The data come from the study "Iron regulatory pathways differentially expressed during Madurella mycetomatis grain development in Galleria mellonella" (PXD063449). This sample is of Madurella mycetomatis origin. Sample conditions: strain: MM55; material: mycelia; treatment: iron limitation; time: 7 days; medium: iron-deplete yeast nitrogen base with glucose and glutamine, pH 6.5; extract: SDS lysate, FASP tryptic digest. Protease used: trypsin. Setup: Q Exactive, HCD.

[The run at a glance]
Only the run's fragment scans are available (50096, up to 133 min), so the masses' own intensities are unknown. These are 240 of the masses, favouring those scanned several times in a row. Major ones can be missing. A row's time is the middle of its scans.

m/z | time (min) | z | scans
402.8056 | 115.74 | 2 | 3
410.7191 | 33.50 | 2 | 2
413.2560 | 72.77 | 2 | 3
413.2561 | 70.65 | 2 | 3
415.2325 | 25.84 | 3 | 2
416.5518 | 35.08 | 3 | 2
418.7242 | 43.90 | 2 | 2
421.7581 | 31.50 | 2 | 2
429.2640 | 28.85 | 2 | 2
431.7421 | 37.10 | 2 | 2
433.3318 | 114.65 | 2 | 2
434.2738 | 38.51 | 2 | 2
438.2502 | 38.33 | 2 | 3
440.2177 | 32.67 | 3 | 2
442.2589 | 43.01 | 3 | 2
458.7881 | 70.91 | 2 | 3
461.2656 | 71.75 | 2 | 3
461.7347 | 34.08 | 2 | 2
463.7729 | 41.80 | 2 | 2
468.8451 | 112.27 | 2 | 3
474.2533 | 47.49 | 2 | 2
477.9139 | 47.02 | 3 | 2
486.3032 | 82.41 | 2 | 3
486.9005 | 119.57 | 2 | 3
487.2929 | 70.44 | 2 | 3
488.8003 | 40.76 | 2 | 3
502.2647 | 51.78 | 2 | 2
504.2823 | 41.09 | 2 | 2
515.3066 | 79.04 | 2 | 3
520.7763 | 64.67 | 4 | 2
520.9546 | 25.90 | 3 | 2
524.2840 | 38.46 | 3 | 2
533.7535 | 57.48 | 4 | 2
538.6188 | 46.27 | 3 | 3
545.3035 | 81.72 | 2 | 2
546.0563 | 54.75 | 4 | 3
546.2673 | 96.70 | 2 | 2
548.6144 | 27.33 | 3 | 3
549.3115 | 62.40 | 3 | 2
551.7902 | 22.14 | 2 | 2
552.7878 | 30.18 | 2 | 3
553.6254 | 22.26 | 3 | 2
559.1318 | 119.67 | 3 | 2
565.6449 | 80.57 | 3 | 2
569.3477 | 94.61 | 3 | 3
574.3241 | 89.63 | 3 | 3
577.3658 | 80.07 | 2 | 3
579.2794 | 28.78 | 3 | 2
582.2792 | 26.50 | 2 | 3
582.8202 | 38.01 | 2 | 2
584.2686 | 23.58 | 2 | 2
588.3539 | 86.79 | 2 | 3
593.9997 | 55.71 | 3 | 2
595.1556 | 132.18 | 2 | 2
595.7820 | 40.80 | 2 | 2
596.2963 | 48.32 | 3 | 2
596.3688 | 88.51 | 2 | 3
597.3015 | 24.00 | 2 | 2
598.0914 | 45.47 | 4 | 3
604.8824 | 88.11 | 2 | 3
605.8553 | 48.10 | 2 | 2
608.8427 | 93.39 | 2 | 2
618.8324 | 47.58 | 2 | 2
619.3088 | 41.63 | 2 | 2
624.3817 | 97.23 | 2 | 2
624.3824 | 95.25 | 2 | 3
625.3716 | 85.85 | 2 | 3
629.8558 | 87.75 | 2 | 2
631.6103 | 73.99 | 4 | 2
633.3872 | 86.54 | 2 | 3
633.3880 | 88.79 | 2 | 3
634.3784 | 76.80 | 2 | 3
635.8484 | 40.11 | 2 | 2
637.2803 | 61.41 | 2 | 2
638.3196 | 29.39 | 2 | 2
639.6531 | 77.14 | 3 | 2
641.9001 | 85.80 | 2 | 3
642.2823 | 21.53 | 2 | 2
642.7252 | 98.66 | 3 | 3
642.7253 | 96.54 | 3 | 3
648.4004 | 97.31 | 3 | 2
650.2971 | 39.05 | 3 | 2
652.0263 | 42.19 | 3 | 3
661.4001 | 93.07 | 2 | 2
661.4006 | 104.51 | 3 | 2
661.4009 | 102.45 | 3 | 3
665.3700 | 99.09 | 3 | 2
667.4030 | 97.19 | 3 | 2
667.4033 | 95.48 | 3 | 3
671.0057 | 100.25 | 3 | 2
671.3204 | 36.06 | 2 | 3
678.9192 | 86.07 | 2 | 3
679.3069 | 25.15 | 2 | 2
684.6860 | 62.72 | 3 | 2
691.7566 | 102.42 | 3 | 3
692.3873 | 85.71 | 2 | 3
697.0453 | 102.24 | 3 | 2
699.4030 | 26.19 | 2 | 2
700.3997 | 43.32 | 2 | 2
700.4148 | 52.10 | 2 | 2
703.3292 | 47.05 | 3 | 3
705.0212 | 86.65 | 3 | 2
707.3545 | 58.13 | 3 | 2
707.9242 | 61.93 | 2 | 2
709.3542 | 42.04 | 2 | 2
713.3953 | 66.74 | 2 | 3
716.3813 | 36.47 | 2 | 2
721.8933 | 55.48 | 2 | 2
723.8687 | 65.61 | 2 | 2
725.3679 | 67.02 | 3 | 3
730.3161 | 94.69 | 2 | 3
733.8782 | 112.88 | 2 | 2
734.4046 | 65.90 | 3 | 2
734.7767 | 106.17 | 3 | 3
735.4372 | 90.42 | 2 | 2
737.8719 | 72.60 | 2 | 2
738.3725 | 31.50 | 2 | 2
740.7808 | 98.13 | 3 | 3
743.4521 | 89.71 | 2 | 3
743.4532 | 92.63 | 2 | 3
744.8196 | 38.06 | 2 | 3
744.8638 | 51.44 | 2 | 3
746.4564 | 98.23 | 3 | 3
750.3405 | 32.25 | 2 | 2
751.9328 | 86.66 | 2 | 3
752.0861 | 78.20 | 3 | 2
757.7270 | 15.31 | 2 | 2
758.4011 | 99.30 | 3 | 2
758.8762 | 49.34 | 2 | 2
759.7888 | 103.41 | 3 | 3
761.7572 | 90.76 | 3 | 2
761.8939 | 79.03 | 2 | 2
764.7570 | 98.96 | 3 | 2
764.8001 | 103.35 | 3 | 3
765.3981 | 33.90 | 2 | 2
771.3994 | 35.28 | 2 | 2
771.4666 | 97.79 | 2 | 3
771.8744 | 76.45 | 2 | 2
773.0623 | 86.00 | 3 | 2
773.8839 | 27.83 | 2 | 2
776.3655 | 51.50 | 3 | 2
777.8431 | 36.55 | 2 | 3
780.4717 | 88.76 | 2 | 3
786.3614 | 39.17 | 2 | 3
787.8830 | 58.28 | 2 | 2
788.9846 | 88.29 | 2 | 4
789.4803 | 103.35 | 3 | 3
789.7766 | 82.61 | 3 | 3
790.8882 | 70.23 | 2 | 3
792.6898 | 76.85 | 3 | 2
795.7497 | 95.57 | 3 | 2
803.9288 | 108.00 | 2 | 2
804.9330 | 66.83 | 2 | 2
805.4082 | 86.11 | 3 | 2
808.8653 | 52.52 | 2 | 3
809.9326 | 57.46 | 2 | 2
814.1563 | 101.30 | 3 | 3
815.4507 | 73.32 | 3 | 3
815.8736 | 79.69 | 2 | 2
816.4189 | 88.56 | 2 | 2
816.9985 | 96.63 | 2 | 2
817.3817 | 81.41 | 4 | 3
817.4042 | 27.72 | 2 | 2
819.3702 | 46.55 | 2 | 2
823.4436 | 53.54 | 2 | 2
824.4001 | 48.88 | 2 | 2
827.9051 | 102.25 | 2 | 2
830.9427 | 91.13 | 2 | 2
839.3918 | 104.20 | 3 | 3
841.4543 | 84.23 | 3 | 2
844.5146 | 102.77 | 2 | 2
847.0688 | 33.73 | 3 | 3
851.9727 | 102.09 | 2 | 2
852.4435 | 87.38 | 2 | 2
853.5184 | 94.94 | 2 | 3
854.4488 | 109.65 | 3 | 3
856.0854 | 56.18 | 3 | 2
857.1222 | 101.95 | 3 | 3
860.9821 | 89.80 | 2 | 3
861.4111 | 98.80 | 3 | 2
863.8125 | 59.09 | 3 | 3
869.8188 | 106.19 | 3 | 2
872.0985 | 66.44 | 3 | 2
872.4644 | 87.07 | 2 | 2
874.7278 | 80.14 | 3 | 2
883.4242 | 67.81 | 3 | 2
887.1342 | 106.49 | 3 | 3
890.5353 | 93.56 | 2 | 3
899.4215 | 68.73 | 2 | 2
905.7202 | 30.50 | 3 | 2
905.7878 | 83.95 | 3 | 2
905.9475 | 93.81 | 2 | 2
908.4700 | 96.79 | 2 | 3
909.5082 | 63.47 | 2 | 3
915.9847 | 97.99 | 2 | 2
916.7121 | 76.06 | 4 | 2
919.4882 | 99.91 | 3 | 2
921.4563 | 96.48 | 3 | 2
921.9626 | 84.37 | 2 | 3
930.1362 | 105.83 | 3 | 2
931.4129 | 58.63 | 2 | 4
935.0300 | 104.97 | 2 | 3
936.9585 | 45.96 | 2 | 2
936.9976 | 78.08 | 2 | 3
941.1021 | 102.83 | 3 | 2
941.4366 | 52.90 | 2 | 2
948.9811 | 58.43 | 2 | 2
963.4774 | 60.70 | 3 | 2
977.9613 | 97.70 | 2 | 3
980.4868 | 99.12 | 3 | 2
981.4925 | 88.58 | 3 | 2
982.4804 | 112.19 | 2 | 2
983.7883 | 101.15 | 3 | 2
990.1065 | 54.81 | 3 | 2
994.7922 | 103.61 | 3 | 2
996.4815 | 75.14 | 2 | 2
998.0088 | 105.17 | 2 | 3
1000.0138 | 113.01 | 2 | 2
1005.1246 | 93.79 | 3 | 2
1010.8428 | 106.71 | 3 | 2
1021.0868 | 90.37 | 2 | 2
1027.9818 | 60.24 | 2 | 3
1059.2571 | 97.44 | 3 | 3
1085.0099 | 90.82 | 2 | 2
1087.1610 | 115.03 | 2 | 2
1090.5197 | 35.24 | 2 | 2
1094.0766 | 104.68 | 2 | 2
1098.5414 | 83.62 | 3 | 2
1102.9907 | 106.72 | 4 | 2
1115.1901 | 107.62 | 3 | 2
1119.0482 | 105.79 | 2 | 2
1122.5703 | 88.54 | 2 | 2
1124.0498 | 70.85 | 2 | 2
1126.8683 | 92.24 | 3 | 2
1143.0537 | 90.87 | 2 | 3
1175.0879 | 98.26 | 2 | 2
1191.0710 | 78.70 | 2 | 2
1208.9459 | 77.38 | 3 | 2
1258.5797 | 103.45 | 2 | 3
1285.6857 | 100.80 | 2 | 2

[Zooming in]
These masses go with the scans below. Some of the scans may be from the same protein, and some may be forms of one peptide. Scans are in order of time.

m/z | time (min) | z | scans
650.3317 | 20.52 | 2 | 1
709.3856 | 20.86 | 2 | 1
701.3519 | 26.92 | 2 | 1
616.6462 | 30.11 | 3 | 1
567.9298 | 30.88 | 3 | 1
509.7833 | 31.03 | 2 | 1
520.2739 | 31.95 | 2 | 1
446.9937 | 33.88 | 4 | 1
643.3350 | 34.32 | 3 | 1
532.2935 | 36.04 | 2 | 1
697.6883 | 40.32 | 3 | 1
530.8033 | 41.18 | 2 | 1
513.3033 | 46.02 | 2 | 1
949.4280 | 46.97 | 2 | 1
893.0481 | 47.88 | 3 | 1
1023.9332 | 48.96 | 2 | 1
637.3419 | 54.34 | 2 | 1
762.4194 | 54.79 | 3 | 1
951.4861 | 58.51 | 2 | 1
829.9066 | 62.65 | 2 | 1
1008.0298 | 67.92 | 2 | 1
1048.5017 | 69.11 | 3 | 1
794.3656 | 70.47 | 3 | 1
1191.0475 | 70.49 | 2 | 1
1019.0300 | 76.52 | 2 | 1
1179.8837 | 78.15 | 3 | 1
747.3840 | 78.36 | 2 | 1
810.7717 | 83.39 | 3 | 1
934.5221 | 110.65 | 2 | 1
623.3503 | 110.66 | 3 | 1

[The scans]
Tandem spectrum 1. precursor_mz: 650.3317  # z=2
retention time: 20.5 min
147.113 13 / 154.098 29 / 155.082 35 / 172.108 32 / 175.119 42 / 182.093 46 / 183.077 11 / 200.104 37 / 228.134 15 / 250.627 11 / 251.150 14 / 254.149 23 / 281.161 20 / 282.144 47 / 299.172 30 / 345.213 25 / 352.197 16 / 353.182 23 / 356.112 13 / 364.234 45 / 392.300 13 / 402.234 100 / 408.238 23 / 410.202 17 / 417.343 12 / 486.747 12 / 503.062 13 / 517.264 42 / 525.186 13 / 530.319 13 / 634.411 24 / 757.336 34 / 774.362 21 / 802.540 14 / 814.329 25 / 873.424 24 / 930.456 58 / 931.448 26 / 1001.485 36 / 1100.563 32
Assignment: QAVAGVQEDGPTK, near certain, 99%
Protein: Long chain acyl-CoA synthetase 7, peroxisomal (MMYC01_201469, A0A175WCX5)
Labelled peaks: 402.234 is y4; 930.456 is y9; 282.144 is b3-17; 182.093 is b2-18; 517.264 is y5; 200.104 is b2; 1001.485 is y10; 155.082 is GP internal; 757.336 is y7-17; 1100.563 is y11; 172.108 is a2; 299.172 is b3; 345.213 is y3; 873.424 is y8; 353.182 is b4-17; 774.362 is y7; 281.161 is b3-18; 410.202 is b5-17; 352.197 is b4-18; 228.134 is VQ internal; 147.113 is y1; 183.077 is b2-17

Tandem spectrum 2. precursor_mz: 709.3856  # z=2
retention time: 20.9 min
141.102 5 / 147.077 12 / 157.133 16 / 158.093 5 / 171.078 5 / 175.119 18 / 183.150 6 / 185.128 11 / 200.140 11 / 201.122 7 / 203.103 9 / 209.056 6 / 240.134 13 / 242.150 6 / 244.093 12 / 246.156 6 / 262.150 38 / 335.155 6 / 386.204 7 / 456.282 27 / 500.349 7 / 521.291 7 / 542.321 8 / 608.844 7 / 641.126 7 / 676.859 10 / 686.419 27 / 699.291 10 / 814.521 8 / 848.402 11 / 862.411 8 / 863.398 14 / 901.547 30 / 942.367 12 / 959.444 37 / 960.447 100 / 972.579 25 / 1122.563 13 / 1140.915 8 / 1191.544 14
Assignment: TTDQASKGEIIVR, near certain, 99%
Protein: Long chain acyl-CoA synthetase 7, peroxisomal (MMYC01_201469, A0A175WCX5)
Labelled peaks: 901.547 is y8; 686.419 is y6; 972.579 is y9; 175.119 is y1; 203.103 is b2; 814.521 is y7; 542.321 is y10-17^2; 500.349 is y4; 158.093 is y1-17

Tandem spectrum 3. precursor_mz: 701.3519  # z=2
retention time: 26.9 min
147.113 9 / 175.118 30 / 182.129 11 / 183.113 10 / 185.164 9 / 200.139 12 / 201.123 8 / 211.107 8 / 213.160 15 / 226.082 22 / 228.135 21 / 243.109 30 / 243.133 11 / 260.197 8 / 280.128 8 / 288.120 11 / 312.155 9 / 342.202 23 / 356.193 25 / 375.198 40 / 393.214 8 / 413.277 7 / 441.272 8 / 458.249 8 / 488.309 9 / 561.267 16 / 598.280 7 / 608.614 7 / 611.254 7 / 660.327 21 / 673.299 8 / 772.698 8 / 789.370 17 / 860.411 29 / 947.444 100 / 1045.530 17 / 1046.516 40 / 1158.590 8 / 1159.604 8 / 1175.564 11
Assignment: LNQVSAEVADAER, near certain, 99%
Protein: Vacuolar protein sorting-associated protein vps5 (MMYC01_207920, A0A175VTC7)
Labelled peaks: 947.444 is y9; 375.198 is y3; 1046.516 is y10; 175.118 is y1; 243.109 is NQ internal; 860.411 is y8; 356.193 is b3; 660.327 is y6; 228.135 is b2; 789.370 is y7; 561.267 is y5; 200.139 is a2; 288.120 is SAE internal; 211.107 is b2-17

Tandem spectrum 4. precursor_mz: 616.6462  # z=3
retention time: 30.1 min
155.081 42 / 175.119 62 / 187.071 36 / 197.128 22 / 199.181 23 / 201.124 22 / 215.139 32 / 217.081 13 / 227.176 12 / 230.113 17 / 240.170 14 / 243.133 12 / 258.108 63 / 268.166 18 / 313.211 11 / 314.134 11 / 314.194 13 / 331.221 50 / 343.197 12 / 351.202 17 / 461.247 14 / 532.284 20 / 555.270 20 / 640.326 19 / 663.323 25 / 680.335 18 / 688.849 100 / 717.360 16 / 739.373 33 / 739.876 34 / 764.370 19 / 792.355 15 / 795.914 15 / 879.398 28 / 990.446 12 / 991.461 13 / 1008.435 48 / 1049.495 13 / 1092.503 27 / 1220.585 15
Assignment: AGEITPGITAQEYADRR, near certain, 99%
Protein: Xaa-Pro aminopeptidase (MMYC01_210124, A0A175VSM2)
Labelled peaks: 688.849 is y12^2; 258.108 is b3; 175.119 is y1; 331.221 is y2; 155.081 is PG internal; 187.071 is GE internal; 739.876 is y13^2+i; 739.373 is y13^2; 215.139 is IT internal; 1092.503 is y9-17; 663.323 is y5-17; 197.128 is IT-18 internal; 555.270 is y9^2; 640.326 is y11^2; 268.166 is PGI internal; 230.113 is a3; 795.914 is y14^2; 991.461 is y8-17; 314.194 is y2-17; 243.133 is EI internal; 343.197 is GITA internal; 313.211 is y2-18

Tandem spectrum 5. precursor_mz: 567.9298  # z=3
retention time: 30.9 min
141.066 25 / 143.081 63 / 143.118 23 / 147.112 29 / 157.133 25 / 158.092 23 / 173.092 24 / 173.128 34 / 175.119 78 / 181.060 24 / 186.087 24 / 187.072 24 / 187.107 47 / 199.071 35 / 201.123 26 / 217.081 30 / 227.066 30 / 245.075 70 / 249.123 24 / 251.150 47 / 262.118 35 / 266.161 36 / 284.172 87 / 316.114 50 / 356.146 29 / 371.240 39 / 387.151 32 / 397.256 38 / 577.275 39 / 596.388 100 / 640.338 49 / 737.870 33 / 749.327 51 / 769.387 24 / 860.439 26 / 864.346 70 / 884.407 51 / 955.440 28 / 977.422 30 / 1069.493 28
Assignment: AAEDVFNADEAGDIHK, near certain, 99%
Protein: Xaa-Pro aminopeptidase (MMYC01_210124, A0A175VSM2)
Labelled peaks: 284.172 is y2; 143.081 is b2; 884.407 is y8; 316.114 is AED internal; 640.338 is y6; 397.256 is y3; 266.161 is y2-18; 387.151 is b4; 147.112 is y1; 1069.493 is y10; 955.440 is y9; 769.387 is y7

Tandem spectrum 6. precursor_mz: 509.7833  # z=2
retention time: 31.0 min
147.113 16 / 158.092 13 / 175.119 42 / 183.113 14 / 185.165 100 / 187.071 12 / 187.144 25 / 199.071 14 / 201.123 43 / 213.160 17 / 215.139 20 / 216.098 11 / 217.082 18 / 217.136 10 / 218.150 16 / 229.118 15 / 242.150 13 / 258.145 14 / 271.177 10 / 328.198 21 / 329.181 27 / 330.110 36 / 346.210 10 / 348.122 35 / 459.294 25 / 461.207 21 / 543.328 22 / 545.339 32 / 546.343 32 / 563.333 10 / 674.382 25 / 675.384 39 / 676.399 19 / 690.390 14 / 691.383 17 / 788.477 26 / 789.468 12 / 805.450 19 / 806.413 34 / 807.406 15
Assignment: LVDTMLQAK, near certain, 99%
Protein: NADH dehydrogenase [ubiquinone] 1 alpha subcomplex subunit 5 (MMYC01_200979, A0A175WED9)
Labelled peaks: 185.165 is a2; 201.123 is y2-17; 330.110 is DTM-18 internal; 348.122 is DTM internal; 806.413 is y7; 329.181 is y3-17; 459.294 is y4; 461.207 is DTML internal; 328.198 is y3-18; 691.383 is y6; 213.160 is b2; 218.150 is y2; 147.113 is y1; 346.210 is y3

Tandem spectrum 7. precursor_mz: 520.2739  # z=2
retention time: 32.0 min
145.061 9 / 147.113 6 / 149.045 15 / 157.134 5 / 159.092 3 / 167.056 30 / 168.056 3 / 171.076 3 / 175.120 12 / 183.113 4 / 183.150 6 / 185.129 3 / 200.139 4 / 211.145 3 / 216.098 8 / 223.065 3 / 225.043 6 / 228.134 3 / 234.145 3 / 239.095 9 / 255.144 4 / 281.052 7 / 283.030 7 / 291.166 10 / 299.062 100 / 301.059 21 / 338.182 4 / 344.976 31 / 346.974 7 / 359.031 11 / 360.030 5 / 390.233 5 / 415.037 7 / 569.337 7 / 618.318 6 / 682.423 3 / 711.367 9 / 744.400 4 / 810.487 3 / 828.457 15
Assignment: SGALSSFVGSK, very likely, 90%
Protein: Long chain acyl-CoA synthetase 7, peroxisomal (MMYC01_201469, A0A175WCX5)
Labelled peaks: 291.166 is y3; 145.061 is b2; 711.367 is y7; 216.098 is b3; 147.113 is y1; 390.233 is y4; 234.145 is y2

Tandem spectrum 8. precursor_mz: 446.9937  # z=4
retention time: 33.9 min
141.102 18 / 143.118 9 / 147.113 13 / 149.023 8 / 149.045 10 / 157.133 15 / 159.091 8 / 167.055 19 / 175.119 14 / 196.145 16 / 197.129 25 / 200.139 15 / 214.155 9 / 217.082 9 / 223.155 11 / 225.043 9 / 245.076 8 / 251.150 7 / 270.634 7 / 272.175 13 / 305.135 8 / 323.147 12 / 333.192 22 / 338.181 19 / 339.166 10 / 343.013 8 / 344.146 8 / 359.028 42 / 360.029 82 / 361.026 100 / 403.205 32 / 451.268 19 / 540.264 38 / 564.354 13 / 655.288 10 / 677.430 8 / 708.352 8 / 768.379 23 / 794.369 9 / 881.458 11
Assignment: QINLIGQHILDHGGNR, very likely, 90%
Protein: Long chain acyl-CoA synthetase 7, peroxisomal (MMYC01_201469, A0A175WCX5)
Labelled peaks: 540.264 is y5; 403.205 is y4; 768.379 is y7; 451.268 is b4-18; 338.181 is b3-18; 175.119 is y1; 564.354 is b5-18; 323.147 is GQH internal; 881.458 is y8; 339.166 is b3-17; 655.288 is y6; 214.155 is a2; 270.634 is y5^2

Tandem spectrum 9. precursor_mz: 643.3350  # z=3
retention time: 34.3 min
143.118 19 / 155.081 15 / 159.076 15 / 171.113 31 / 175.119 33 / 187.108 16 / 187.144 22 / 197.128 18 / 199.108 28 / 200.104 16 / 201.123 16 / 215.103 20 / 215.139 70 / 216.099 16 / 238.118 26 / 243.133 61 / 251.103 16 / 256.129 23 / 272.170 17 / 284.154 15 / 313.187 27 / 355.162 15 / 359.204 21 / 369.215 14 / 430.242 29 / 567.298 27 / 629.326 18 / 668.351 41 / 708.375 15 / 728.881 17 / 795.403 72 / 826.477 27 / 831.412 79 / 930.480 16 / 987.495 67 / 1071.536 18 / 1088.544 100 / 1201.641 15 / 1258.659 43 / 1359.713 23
Assignment: LEAGTPTGLTGVYTHASPR, near certain, 99%
Protein: NADH dehydrogenase [ubiquinone] 1 alpha subcomplex subunit 5 (MMYC01_200979, A0A175WED9)
Labelled peaks: 1088.544 is y10; 831.412 is y7; 215.139 is a2; 987.495 is y9; 243.133 is b2; 1258.659 is y12; 668.351 is y6; 175.119 is y1; 171.113 is GL internal; 430.242 is y4; 199.108 is TP internal; 567.298 is y5; 238.118 is GTP-18 internal; 1359.713 is y13; 256.129 is GTP internal; 359.204 is y3; 143.118 is GL-28 internal; 1071.536 is y10-17; 728.881 is y14^2; 272.170 is y2; 930.480 is y8; 159.076 is GT internal; 1201.641 is y11; 284.154 is y5^2; 369.215 is PTGL internal

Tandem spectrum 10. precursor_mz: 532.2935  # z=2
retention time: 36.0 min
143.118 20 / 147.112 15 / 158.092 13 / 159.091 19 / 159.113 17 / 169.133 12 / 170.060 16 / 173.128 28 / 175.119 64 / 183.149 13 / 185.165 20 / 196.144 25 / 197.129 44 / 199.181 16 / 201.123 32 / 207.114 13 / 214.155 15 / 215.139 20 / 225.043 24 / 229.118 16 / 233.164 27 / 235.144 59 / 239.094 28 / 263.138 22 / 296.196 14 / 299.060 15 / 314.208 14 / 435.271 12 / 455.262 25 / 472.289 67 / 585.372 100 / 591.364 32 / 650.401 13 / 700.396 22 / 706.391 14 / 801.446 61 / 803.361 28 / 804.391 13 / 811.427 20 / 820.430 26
Assignment: VYTDIPLSR, near certain, 99%
Protein: Xaa-Pro aminopeptidase (MMYC01_210124, A0A175VSM2)
Labelled peaks: 585.372 is y5; 472.289 is y4; 175.119 is y1; 801.446 is y7; 235.144 is a2; 201.123 is LS internal; 173.128 is LS-28 internal; 455.262 is y4-17; 700.396 is y6; 263.138 is b2; 229.118 is DI internal; 158.092 is y1-17

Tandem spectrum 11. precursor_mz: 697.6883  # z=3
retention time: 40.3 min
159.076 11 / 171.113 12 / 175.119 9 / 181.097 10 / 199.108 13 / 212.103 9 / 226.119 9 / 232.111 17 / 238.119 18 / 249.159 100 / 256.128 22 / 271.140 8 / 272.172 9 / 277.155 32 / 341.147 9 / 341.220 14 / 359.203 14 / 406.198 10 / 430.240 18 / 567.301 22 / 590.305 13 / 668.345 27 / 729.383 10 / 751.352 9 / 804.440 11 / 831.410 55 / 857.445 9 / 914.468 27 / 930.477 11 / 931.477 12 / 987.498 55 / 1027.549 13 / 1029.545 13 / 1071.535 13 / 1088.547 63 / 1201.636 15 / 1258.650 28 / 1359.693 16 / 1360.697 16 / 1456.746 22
Relative to scan 9, the neutral mass is about 163.06 Da heavier. Recurring here: that scan's y6, y7, y8, y9, y10, y11, y12 and y13. Shifted by that mass: that scan's b2 to 406.198 (b3 here).
Assignment: YLEAGTPTGLTGVYTHASPR, near certain, 99%
Protein: NADH dehydrogenase [ubiquinone] 1 alpha subcomplex subunit 5 (MMYC01_200979, A0A175WED9)
Labelled peaks: 249.159 is a2; 1088.547 is y10; 831.410 is y7; 987.498 is y9; 277.155 is b2; 1258.650 is y12; 668.345 is y6; 567.301 is y5; 1456.746 is y14; 256.128 is GTP internal; 238.119 is GTP-18 internal; 430.240 is y4; 1360.697 is y13+i; 1359.693 is y13; 1201.636 is y11; 359.203 is y3; 199.108 is TP internal; 931.477 is y8+i; 171.113 is GL internal; 930.477 is y8; 159.076 is GT internal; 181.097 is TP-18 internal; 406.198 is b3; 272.172 is y2; 175.119 is y1

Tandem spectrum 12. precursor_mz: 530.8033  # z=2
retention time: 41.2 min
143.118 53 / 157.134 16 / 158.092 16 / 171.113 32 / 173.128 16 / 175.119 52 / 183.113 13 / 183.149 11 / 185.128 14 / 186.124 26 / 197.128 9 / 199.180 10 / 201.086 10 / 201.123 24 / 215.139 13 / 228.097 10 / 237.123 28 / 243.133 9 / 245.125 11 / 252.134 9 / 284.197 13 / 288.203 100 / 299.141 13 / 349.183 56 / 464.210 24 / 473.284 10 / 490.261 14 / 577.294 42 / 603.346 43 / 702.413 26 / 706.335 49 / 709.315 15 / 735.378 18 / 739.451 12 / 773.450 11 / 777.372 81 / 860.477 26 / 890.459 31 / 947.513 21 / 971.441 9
Assignment: LSSAVLSDLR, near certain, 99%
Protein: Long chain acyl-CoA synthetase 7, peroxisomal (MMYC01_201469, A0A175WCX5)
Labelled peaks: 288.203 is y2; 175.119 is y1; 603.346 is y5; 702.413 is y6; 860.477 is y8; 201.123 is b2; 947.513 is y9; 173.128 is a2; 158.092 is y1-17; 490.261 is y4; 183.113 is b2-18; 773.450 is y7
Likely interfering peptide: GILAEIDSSR, charge 2, m/z 530.78; its peaks: 171.113 is b2; 284.197 is b3; 349.183 is y3; 464.210 is y4; 577.294 is y5; 706.335 is y6; 777.372 is y7; 890.459 is y8

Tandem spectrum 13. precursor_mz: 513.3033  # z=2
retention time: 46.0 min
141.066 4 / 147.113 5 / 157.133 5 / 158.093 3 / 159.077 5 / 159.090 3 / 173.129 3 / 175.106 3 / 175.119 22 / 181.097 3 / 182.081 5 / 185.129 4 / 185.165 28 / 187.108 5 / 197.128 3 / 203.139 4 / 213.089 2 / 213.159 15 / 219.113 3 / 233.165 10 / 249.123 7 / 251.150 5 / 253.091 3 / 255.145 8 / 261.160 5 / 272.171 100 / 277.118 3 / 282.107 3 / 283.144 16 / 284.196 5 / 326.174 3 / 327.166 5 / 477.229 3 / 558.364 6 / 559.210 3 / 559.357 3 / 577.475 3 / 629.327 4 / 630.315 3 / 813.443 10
Assignment: VIAIELDPR, near certain, 99%
Protein: rRNA adenine N(6)-methyltransferase (MMYC01_205608, A0A175W023)
Labelled peaks: 272.171 is y2; 185.165 is a2; 175.119 is y1; 213.159 is b2; 813.443 is y7; 255.145 is y2-17; 157.133 is IA-28 internal; 284.196 is b3; 185.129 is IA internal; 629.327 is y5; 158.093 is y1-17; 213.089 is DP internal

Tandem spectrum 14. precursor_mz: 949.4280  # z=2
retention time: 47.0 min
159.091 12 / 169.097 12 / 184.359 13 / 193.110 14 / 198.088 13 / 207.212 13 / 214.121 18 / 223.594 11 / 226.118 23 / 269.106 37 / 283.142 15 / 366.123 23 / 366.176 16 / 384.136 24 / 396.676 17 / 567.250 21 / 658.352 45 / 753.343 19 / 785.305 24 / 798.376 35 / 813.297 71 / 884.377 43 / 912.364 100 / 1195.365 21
Assignment: HMDWNEVPQGTGGSVNVA, toss-up, 60%; another sequence or form, toss-up, 40%
Protein: Long chain acyl-CoA synthetase 7, peroxisomal (MMYC01_201469, A0A175WCX5), if the peptide is right
Labelled peaks: 912.364 is b7; 813.297 is b6; 884.377 is a7; 269.106 is b2; 785.305 is a6; 384.136 is b3; 366.123 is b3-18; 226.118 is PQ internal; 214.121 is VN internal; 283.142 is PQG internal; 159.091 is immonium W

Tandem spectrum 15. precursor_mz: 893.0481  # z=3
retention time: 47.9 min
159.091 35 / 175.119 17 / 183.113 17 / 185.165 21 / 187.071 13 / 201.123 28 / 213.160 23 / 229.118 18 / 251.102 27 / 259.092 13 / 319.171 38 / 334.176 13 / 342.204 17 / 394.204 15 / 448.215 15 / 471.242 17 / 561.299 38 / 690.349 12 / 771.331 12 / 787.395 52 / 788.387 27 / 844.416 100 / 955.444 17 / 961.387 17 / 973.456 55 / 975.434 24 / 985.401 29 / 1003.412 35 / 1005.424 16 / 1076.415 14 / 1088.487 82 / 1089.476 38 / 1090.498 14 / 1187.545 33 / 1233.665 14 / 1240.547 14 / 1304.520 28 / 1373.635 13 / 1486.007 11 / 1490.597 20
Assignment: EVDMRDQEWDGEVDEGPELEGSR, near certain, 99%
Protein: NADH dehydrogenase [ubiquinone] 1 alpha subcomplex subunit 5 (MMYC01_200979, A0A175WED9)
Labelled peaks: 844.416 is y8; 1088.487 is y10; 973.456 is y9; 787.395 is y7; 561.299 is y5; 319.171 is y3; 159.091 is immonium W; 1003.412 is b8; 1187.545 is y11; 985.401 is b8-18; 201.123 is a2; 1304.520 is b10; 1490.597 is b12; 229.118 is b2; 175.119 is y1; 955.444 is y9-18; 394.204 is y7^2; 448.215 is y4; 187.071 is GE internal; 690.349 is y6

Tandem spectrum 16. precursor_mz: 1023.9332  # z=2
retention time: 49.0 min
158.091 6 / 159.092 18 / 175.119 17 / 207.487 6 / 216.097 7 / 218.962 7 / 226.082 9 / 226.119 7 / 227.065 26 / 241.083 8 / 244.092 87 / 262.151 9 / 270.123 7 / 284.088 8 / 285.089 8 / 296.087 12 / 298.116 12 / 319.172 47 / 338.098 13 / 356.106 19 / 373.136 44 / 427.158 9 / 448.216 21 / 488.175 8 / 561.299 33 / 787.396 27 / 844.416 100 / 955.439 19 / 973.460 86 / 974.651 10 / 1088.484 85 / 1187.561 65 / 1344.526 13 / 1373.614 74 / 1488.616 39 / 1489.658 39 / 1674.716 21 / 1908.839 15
Compared with scan 15, this peptide measures about 630.27 Da lighter. The peaks in common include that scan's y3, y4, y5, y7, y8, y9, y10 and y11. Moved by the same mass: that scan's b8 to 373.136 (b3 here).
Assignment: DQEWDGEVDEGPELEGSR, near certain, 99%
Protein: NADH dehydrogenase [ubiquinone] 1 alpha subcomplex subunit 5 (MMYC01_200979, A0A175WED9)
Labelled peaks: 844.416 is y8; 244.092 is b2; 973.460 is y9; 1088.484 is y10; 1373.614 is y13; 1187.561 is y11; 319.172 is y3; 373.136 is b3; 561.299 is y5; 787.396 is y7; 227.065 is b2-17; 1674.716 is y15; 448.216 is y4; 356.106 is b3-17; 955.439 is y9-18; 159.092 is immonium W; 175.119 is y1; 262.151 is y2; 226.082 is b2-18; 488.175 is EWDG internal; 216.097 is a2; 158.091 is y1-17

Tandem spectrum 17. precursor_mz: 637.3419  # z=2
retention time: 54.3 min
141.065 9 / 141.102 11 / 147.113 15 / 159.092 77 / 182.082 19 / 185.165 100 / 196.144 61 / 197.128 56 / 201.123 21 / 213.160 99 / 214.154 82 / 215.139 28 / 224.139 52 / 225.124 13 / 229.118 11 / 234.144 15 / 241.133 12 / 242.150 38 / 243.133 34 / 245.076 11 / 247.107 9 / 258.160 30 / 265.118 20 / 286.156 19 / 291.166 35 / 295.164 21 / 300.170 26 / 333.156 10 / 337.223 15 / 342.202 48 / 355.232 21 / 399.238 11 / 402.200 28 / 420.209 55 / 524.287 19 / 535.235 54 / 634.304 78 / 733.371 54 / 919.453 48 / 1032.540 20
Assignment: QLIWVVDEGSK, near certain, 99%
Protein: Long chain acyl-CoA synthetase 7, peroxisomal (MMYC01_201469, A0A175WCX5)
Labelled peaks: 214.154 is a2; 634.304 is y6; 159.092 is immonium W; 420.209 is y4; 535.235 is y5; 733.371 is y7; 224.139 is b2-18; 919.453 is y8; 242.150 is b2; 291.166 is y3; 258.160 is WV-28 internal; 402.200 is y4-18; 300.170 is IW internal; 355.232 is b3; 1032.540 is y9; 524.287 is b4-17; 286.156 is WV internal; 337.223 is b3-18; 147.113 is y1; 234.144 is y2; 225.124 is b2-17; 245.076 is DE internal; 399.238 is IWV internal

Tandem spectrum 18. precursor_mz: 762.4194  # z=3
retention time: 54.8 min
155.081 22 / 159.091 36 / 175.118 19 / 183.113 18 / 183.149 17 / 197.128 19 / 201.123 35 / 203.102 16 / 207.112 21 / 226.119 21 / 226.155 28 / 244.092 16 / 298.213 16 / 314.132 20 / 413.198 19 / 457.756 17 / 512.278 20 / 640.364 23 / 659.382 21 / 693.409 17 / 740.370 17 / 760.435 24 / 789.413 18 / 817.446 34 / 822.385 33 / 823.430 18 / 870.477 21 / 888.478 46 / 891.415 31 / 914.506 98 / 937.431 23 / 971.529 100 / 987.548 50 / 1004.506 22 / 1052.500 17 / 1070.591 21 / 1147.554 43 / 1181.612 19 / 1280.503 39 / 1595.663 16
Assignment: AYLKPTDVVVEVGPGTGNITVR, very likely, 90%
Protein: rRNA adenine N(6)-methyltransferase (MMYC01_205608, A0A175W023)
Labelled peaks: 971.529 is y10; 914.506 is y9; 987.548 is b9; 888.478 is b8; 201.123 is TV internal; 817.446 is y8; 226.155 is KP internal; 760.435 is y7; 155.081 is GP internal; 207.112 is a2; 1070.591 is y11; 659.382 is y6; 870.477 is b8-18; 314.132 is PTD internal; 175.118 is y1; 1181.612 is y12-18; 789.413 is b7; 183.113 is TV-18 internal; 457.756 is y9^2; 298.213 is VVV internal

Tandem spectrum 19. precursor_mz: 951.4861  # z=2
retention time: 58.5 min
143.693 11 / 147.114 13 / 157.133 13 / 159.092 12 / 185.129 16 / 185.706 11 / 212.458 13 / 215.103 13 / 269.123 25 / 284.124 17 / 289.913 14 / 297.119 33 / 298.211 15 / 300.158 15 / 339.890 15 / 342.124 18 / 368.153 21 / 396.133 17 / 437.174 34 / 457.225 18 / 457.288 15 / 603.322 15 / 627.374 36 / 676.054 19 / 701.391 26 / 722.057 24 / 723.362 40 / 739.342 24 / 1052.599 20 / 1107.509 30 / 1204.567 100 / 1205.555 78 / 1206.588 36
Assignment: AIIETAVPPGYEQWAEK, likely, 75%; another sequence or form, long shot, 25%
Protein: NADH dehydrogenase [ubiquinone] 1 alpha subcomplex subunit 5 (MMYC01_200979, A0A175WED9), if the peptide is right
Labelled peaks: 1204.567 is y10; 1107.509 is y9; 185.129 is b2; 298.211 is b3; 157.133 is a2; 147.114 is y1; 159.092 is immonium W

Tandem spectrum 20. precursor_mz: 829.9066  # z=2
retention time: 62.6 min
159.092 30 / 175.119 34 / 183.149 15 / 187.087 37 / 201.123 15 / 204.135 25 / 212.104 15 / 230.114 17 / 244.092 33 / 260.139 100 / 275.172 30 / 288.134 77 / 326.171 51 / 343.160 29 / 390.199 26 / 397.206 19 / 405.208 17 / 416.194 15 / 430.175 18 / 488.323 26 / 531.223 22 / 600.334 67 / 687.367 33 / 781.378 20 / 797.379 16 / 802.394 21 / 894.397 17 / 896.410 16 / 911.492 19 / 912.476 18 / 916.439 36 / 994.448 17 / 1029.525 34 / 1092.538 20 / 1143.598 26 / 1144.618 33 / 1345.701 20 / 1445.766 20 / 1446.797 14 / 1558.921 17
Assignment: TWQDVINDSPLDAGK, near certain, 99%
Protein: Long chain acyl-CoA synthetase 7, peroxisomal (MMYC01_201469, A0A175WCX5)
Labelled peaks: 260.139 is a2; 288.134 is b2; 600.334 is y6; 326.171 is PLD internal; 916.439 is y9; 1029.525 is y10; 687.367 is y7; 244.092 is QD internal; 275.172 is y3; 159.092 is immonium W; 343.160 is QDV internal; 390.199 is y4; 204.135 is y2; 531.223 is b4; 802.394 is y8; 397.206 is PLDA internal; 430.175 is WQD internal; 416.194 is b3

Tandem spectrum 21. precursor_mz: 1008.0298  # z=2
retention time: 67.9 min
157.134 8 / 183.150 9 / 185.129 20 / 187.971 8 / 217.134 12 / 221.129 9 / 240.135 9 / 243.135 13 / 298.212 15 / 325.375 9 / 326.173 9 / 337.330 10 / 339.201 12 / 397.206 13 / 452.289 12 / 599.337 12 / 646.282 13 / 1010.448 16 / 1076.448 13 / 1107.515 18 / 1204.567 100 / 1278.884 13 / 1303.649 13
Assignment: LAIIETAVPPGYEQWAEK, very likely, 90%
Protein: NADH dehydrogenase [ubiquinone] 1 alpha subcomplex subunit 5 (MMYC01_200979, A0A175WED9)
Labelled peaks: 1204.567 is y10; 185.129 is b2; 1107.515 is y9; 1010.448 is y8; 298.212 is b3; 243.135 is IE internal; 1303.649 is y11; 157.134 is a2

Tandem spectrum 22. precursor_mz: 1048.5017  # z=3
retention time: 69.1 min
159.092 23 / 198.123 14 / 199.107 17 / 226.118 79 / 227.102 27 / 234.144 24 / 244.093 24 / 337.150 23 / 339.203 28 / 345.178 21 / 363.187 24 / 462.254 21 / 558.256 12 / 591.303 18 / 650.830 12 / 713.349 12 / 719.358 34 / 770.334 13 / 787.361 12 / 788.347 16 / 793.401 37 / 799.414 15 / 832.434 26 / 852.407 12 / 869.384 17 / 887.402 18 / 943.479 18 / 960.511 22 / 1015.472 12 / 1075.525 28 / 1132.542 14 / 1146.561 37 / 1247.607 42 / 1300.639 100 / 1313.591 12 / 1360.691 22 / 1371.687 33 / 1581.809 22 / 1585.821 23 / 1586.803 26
Assignment: TDLGGTDQVQWEPEPQLTADQIQEVESK selected as M+2, near certain, 99%
Protein: NADH dehydrogenase [ubiquinone] 1 alpha subcomplex subunit 5 (MMYC01_200979, A0A175WED9)
Labelled peaks: 226.118 is PQ internal; 1247.607 is y11; 1146.561 is y10; 793.401 is y14^2; 719.358 is y6; 1075.525 is y9; 339.203 is PQL internal; 227.102 is EP internal; 832.434 is y7; 363.187 is y3; 244.093 is DQ internal; 234.144 is y2; 159.092 is immonium W; 1585.821 is y14; 960.511 is y8; 1360.691 is y12; 345.178 is y3-18; 462.254 is y4; 591.303 is y5; 943.479 is y8-17; 887.402 is b9; 199.107 is EP-28 internal; 869.384 is b9-18; 788.347 is b8; 198.123 is PQ-28 internal; 770.334 is b8-18; 1015.472 is b10

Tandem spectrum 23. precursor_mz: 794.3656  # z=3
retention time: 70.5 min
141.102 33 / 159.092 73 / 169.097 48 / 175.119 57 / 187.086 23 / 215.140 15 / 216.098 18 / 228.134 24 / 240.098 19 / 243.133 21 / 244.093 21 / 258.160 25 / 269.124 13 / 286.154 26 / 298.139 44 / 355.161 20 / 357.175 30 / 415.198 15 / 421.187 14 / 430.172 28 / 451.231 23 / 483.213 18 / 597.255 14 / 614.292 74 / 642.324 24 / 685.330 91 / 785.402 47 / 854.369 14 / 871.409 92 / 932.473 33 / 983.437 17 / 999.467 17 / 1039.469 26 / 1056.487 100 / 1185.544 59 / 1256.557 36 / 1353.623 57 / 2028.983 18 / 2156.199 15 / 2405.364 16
Assignment: VWENLEEQPAEGQWAYFER, near certain, 99%
Protein: NADH dehydrogenase [ubiquinone] 1 alpha subcomplex subunit 5 (MMYC01_200979, A0A175WED9)
Labelled peaks: 1056.487 is y8; 871.409 is y6; 685.330 is y5; 614.292 is y4; 159.092 is immonium W; 1353.623 is y11; 175.119 is y1; 169.097 is PA internal; 298.139 is PAE internal; 141.102 is PA-28 internal; 357.175 is ENL internal; 430.172 is WEN internal; 286.154 is b2; 1039.469 is y8-17; 258.160 is a2; 228.134 is NL internal; 642.324 is b5; 451.231 is y3; 243.133 is LE internal; 244.093 is EN internal; 355.161 is EQP internal; 216.098 is EN-28 internal; 999.467 is y7; 215.140 is LE-28 internal; 415.198 is b3; 421.187 is WAY internal

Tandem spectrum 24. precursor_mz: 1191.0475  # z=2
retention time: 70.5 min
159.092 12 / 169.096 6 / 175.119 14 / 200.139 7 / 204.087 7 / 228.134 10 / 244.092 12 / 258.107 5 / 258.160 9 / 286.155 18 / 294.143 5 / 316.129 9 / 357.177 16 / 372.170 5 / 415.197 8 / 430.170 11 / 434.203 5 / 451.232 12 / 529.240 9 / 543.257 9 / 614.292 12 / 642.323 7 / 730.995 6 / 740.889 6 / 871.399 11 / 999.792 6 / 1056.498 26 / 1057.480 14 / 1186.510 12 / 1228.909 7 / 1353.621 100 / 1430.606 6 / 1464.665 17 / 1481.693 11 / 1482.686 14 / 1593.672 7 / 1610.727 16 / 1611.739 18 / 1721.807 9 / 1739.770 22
Same neutral mass as scan 23, at another charge and at about the same time. Recurring here: scan 23's b3, b5, y1, y3, y4, y6, y8 and y11.
Assignment: VWENLEEQPAEGQWAYFER, near certain, 99%
Protein: NADH dehydrogenase [ubiquinone] 1 alpha subcomplex subunit 5 (MMYC01_200979, A0A175WED9)
Labelled peaks: 1353.621 is y11; 1056.498 is y8; 1739.770 is y14; 1611.739 is y13+i; 286.155 is b2; 1464.665 is y12-17; 357.177 is ENL internal; 1610.727 is y13; 175.119 is y1; 1482.686 is y12+i; 244.092 is EN internal; 159.092 is immonium W; 614.292 is y4; 451.232 is y3; 871.399 is y6; 430.170 is WEN internal; 1481.693 is y12; 228.134 is NL internal; 316.129 is WE internal; 543.257 is WENL internal; 529.240 is b4; 258.160 is a2; 415.197 is b3; 642.323 is b5; 200.139 is NL-28 internal; 169.096 is PA internal; 258.107 is EQ internal; 434.203 is y3-17

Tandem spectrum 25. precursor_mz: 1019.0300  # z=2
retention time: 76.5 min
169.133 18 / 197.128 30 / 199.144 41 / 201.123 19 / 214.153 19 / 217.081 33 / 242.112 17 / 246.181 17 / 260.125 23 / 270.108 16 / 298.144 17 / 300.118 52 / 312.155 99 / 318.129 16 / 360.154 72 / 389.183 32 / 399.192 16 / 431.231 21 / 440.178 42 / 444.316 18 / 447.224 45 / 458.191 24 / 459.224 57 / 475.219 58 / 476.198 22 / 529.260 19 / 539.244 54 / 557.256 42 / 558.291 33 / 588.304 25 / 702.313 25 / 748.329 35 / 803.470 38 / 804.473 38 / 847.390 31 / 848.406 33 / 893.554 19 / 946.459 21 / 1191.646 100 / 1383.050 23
Assignment: SATDTVVTAPGSFPFDVVVK, very likely, 90%
Protein: Long chain acyl-CoA synthetase 7, peroxisomal (MMYC01_201469, A0A175WCX5)
Labelled peaks: 1191.646 is y11; 360.154 is PFD internal; 459.224 is PFDV internal; 300.118 is TDT-18 internal; 557.256 is b6-18; 804.473 is y7+i; 803.470 is y7; 558.291 is PFDVV internal; 389.183 is PGSF internal; 458.191 is b5-18; 260.125 is b3; 476.198 is b5; 444.316 is y4; 242.112 is b3-18; 246.181 is y2; 318.129 is TDT internal

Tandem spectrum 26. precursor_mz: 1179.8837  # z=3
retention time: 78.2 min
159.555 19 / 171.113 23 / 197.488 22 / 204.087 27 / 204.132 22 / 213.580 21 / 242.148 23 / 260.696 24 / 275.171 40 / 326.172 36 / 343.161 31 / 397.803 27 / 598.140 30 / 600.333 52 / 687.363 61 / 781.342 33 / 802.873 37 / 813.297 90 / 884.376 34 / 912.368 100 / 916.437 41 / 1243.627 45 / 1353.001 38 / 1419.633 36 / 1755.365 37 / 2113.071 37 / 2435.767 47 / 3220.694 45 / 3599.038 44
Against scan 20, the neutral mass is about 1878.83 Da heavier. The peaks in common include scan 20's y2, y3, y6, y7 and y9.
Assignment: HMDWNEVPQGTGGSVNVATWQDVINDSPLDAGK, very likely, 90%
Protein: Long chain acyl-CoA synthetase 7, peroxisomal (MMYC01_201469, A0A175WCX5)
Labelled peaks: 912.368 is b7; 813.297 is b6; 687.363 is y7; 600.333 is y6; 1243.627 is y12; 916.437 is y9; 275.171 is y3; 326.172 is EVP internal; 884.376 is a7; 343.161 is NEV internal; 171.113 is VA internal; 204.132 is y2

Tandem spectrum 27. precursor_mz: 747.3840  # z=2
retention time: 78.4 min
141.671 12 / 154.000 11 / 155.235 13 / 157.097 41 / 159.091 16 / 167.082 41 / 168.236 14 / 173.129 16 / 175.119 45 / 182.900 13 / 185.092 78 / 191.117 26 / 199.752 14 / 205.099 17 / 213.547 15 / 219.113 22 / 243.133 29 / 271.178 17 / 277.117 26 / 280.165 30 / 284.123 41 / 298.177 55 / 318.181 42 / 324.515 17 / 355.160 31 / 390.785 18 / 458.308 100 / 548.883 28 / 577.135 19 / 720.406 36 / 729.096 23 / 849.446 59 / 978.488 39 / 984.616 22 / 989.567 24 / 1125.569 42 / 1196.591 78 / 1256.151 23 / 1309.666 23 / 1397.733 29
Assignment: PSIAFEEFDGLLR, near certain, 99%
Protein: rRNA adenine N(6)-methyltransferase (MMYC01_205608, A0A175W023)
Labelled peaks: 458.308 is y4; 1196.591 is y10; 185.092 is b2; 849.446 is y7; 298.177 is b3; 175.119 is y1; 157.097 is a2; 167.082 is b2-18; 978.488 is y8; 720.406 is y6; 280.165 is b3-18; 191.117 is AF-28 internal; 277.117 is FE internal; 1309.666 is y11; 219.113 is AF internal; 271.178 is y2-17

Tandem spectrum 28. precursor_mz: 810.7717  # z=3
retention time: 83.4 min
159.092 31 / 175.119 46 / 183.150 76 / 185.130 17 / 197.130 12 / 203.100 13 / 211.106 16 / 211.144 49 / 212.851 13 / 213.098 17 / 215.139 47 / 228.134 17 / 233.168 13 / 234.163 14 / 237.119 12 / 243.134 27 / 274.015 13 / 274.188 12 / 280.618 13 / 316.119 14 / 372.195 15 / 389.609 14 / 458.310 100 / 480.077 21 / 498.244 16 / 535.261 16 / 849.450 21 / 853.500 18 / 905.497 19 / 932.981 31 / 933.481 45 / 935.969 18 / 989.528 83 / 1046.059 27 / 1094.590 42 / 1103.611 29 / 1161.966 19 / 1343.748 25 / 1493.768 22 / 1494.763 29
Against scan 27, the neutral mass is about 936.54 Da heavier. Shared peaks include scan 27's y1, y4 and y7.
Assignment: IEPLLGSARPSIAFEEFDGLLR, very likely, 90%
Protein: rRNA adenine N(6)-methyltransferase (MMYC01_205608, A0A175W023)
Labelled peaks: 458.310 is y4; 989.528 is y18^2; 183.150 is PL-28 internal; 211.144 is PL internal; 215.139 is a2; 175.119 is y1; 933.481 is y17^2+i; 1094.590 is y20^2; 932.981 is y17^2; 1494.763 is y13+i; 1103.611 is b11-18; 243.134 is b2; 1046.059 is y19^2; 1493.768 is y13; 849.450 is y7; 185.130 is IA internal

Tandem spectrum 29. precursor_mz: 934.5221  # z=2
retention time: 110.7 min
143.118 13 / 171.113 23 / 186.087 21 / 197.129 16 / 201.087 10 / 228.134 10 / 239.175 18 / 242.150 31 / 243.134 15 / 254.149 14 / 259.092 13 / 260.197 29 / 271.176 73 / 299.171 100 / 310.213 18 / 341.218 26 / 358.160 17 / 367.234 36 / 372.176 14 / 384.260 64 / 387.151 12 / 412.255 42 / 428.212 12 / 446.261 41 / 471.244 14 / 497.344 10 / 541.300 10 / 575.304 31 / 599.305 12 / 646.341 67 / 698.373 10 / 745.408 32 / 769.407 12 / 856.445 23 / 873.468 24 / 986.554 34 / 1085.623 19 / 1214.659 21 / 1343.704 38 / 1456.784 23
Assignment: IGAGLIEEVIQVAEGELK, near certain, 99%
Protein: NADH dehydrogenase [ubiquinone] 1 alpha subcomplex subunit 5 (MMYC01_200979, A0A175WED9)
Labelled peaks: 299.171 is b4; 271.176 is a4; 646.341 is y6; 384.260 is a5; 412.255 is b5; 446.261 is y4; 1343.704 is y12; 986.554 is y9; 745.408 is y7; 242.150 is b3; 575.304 is y5; 260.197 is y2; 341.218 is VIQ internal; 873.468 is y8; 1456.784 is y13; 171.113 is b2; 856.445 is y8-17; 186.087 is GAG internal; 1214.659 is y11; 1085.623 is y10; 358.160 is EEV internal; 243.134 is IE internal; 471.244 is IEEV internal; 372.176 is IEE internal; 259.092 is EE internal; 143.118 is a2; 387.151 is AEGE internal; 428.212 is QVAE internal; 228.134 is QV internal; 201.087 is AE internal

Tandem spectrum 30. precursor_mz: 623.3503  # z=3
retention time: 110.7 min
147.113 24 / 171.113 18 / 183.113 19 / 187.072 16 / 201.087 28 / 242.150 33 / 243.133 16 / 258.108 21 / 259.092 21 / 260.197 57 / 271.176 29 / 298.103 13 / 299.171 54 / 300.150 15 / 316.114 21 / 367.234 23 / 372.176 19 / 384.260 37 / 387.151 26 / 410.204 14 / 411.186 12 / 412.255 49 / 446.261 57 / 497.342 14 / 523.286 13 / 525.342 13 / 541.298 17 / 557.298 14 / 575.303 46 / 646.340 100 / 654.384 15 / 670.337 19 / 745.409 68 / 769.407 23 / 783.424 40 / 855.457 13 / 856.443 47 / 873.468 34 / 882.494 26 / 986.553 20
Same neutral mass as scan 29, in a different charge state and at about the same time. The peaks in common include that scan's b5, y2, y4, y5, y6, y7, y8 and y9.
Assignment: IGAGLIEEVIQVAEGELK, near certain, 99%
Protein: NADH dehydrogenase [ubiquinone] 1 alpha subcomplex subunit 5 (MMYC01_200979, A0A175WED9)
Labelled peaks: 646.340 is y6; 745.409 is y7; 260.197 is y2; 446.261 is y4; 299.171 is b4; 412.255 is b5; 856.443 is y8-17; 575.303 is y5; 783.424 is b8; 384.260 is a5; 873.468 is y8; 242.150 is b3; 271.176 is a4; 201.087 is AE internal; 882.494 is b9; 387.151 is AEGE internal; 147.113 is y1; 258.108 is AEG internal; 259.092 is EE internal; 316.114 is EGE internal; 986.553 is y9; 372.176 is IEE internal; 171.113 is b2; 187.072 is EG internal; 243.133 is IE internal; 654.384 is b7; 497.342 is a6; 557.298 is y5-18; 855.457 is y8-18; 298.103 is EGE-18 internal; 525.342 is b6

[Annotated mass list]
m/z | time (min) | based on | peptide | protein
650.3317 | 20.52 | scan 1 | QAVAGVQEDGPTK | Long chain acyl-CoA synthetase 7, peroxisomal (A0A175WCX5)
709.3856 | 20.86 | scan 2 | TTDQASKGEIIVR | Long chain acyl-CoA synthetase 7, peroxisomal (A0A175WCX5)
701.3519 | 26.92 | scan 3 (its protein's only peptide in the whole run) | LNQVSAEVADAER | Vacuolar protein sorting-associated protein vps5 (A0A175VTC7) (rests on one peptide)
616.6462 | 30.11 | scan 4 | AGEITPGITAQEYADRR | Xaa-Pro aminopeptidase (A0A175VSM2)
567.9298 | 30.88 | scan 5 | AAEDVFNADEAGDIHK | Xaa-Pro aminopeptidase (A0A175VSM2)
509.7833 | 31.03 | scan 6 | LVDTMLQAK | NADH dehydrogenase [ubiquinone] 1 alpha subcomplex subunit 5 (A0A175WED9)
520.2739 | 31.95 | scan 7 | SGALSSFVGSK | Long chain acyl-CoA synthetase 7, peroxisomal (A0A175WCX5)
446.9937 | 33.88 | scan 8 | QINLIGQHILDHGGNR | Long chain acyl-CoA synthetase 7, peroxisomal (A0A175WCX5)
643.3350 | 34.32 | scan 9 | LEAGTPTGLTGVYTHASPR | NADH dehydrogenase [ubiquinone] 1 alpha subcomplex subunit 5 (A0A175WED9)
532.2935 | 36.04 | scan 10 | VYTDIPLSR | Xaa-Pro aminopeptidase (A0A175VSM2)
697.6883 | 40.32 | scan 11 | YLEAGTPTGLTGVYTHASPR | NADH dehydrogenase [ubiquinone] 1 alpha subcomplex subunit 5 (A0A175WED9)
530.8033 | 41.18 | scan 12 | LSSAVLSDLR | Long chain acyl-CoA synthetase 7, peroxisomal (A0A175WCX5)
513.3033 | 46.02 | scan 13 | VIAIELDPR | rRNA adenine N(6)-methyltransferase (A0A175W023)
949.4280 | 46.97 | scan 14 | HMDWNEVPQGTGGSVNVA (uncertain) | Long chain acyl-CoA synthetase 7, peroxisomal (A0A175WCX5), if the peptide is right
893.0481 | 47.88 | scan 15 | EVDMRDQEWDGEVDEGPELEGSR | NADH dehydrogenase [ubiquinone] 1 alpha subcomplex subunit 5 (A0A175WED9)
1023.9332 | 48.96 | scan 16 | DQEWDGEVDEGPELEGSR | NADH dehydrogenase [ubiquinone] 1 alpha subcomplex subunit 5 (A0A175WED9)
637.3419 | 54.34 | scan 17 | QLIWVVDEGSK | Long chain acyl-CoA synthetase 7, peroxisomal (A0A175WCX5)
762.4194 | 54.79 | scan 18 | AYLKPTDVVVEVGPGTGNITVR | rRNA adenine N(6)-methyltransferase (A0A175W023)
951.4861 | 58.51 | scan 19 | AIIETAVPPGYEQWAEK (uncertain) | NADH dehydrogenase [ubiquinone] 1 alpha subcomplex subunit 5 (A0A175WED9), if the peptide is right
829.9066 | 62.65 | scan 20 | TWQDVINDSPLDAGK | Long chain acyl-CoA synthetase 7, peroxisomal (A0A175WCX5)
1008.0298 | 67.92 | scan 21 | LAIIETAVPPGYEQWAEK | NADH dehydrogenase [ubiquinone] 1 alpha subcomplex subunit 5 (A0A175WED9)
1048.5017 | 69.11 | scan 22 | TDLGGTDQVQWEPEPQLTADQIQEVESK selected as M+2 | NADH dehydrogenase [ubiquinone] 1 alpha subcomplex subunit 5 (A0A175WED9)
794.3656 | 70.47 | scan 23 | VWENLEEQPAEGQWAYFER | NADH dehydrogenase [ubiquinone] 1 alpha subcomplex subunit 5 (A0A175WED9)
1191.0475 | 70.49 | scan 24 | VWENLEEQPAEGQWAYFER | NADH dehydrogenase [ubiquinone] 1 alpha subcomplex subunit 5 (A0A175WED9)
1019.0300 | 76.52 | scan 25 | SATDTVVTAPGSFPFDVVVK | Long chain acyl-CoA synthetase 7, peroxisomal (A0A175WCX5)
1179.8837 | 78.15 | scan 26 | HMDWNEVPQGTGGSVNVATWQDVINDSPLDAGK | Long chain acyl-CoA synthetase 7, peroxisomal (A0A175WCX5)
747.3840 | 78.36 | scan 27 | PSIAFEEFDGLLR | rRNA adenine N(6)-methyltransferase (A0A175W023)
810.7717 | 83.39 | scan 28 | IEPLLGSARPSIAFEEFDGLLR | rRNA adenine N(6)-methyltransferase (A0A175W023)
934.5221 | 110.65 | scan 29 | IGAGLIEEVIQVAEGELK | NADH dehydrogenase [ubiquinone] 1 alpha subcomplex subunit 5 (A0A175WED9)
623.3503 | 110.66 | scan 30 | IGAGLIEEVIQVAEGELK | NADH dehydrogenase [ubiquinone] 1 alpha subcomplex subunit 5 (A0A175WED9)

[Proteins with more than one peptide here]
- Scans 1, 2, 7, 8, 12, 17, 20, 25 and 26: 9 peptides of Long chain acyl-CoA synthetase 7, peroxisomal (MMYC01_201469, A0A175WCX5). These scans cover residues 110-122, 148-163, 207-226, 233-276, 399-409, 465-474 and 531-543 of its 569 residues. Scan 14 may belong here too.
- Scans 4, 5 and 10: 3 peptides of Xaa-Pro aminopeptidase (MMYC01_210124, A0A175VSM2). These scans cover residues 8-24, 111-126 and 141-149 of its 450 residues.
- Scans 6, 9, 11, 15, 16, 21, 22, 23, 24, 29 and 30: 9 peptides of NADH dehydrogenase [ubiquinone] 1 alpha subcomplex subunit 5 (MMYC01_200979, A0A175WED9). These scans cover residues 17-36, 71-88, 131-153 and 168-241 of its 243 residues. Scan 19 may belong here too.
- Scans 13, 18, 27 and 28: 4 peptides of rRNA adenine N(6)-methyltransferase (MMYC01_205608, A0A175W023). These scans cover residues 55-76, 84-92 and 213-234 of its 392 residues.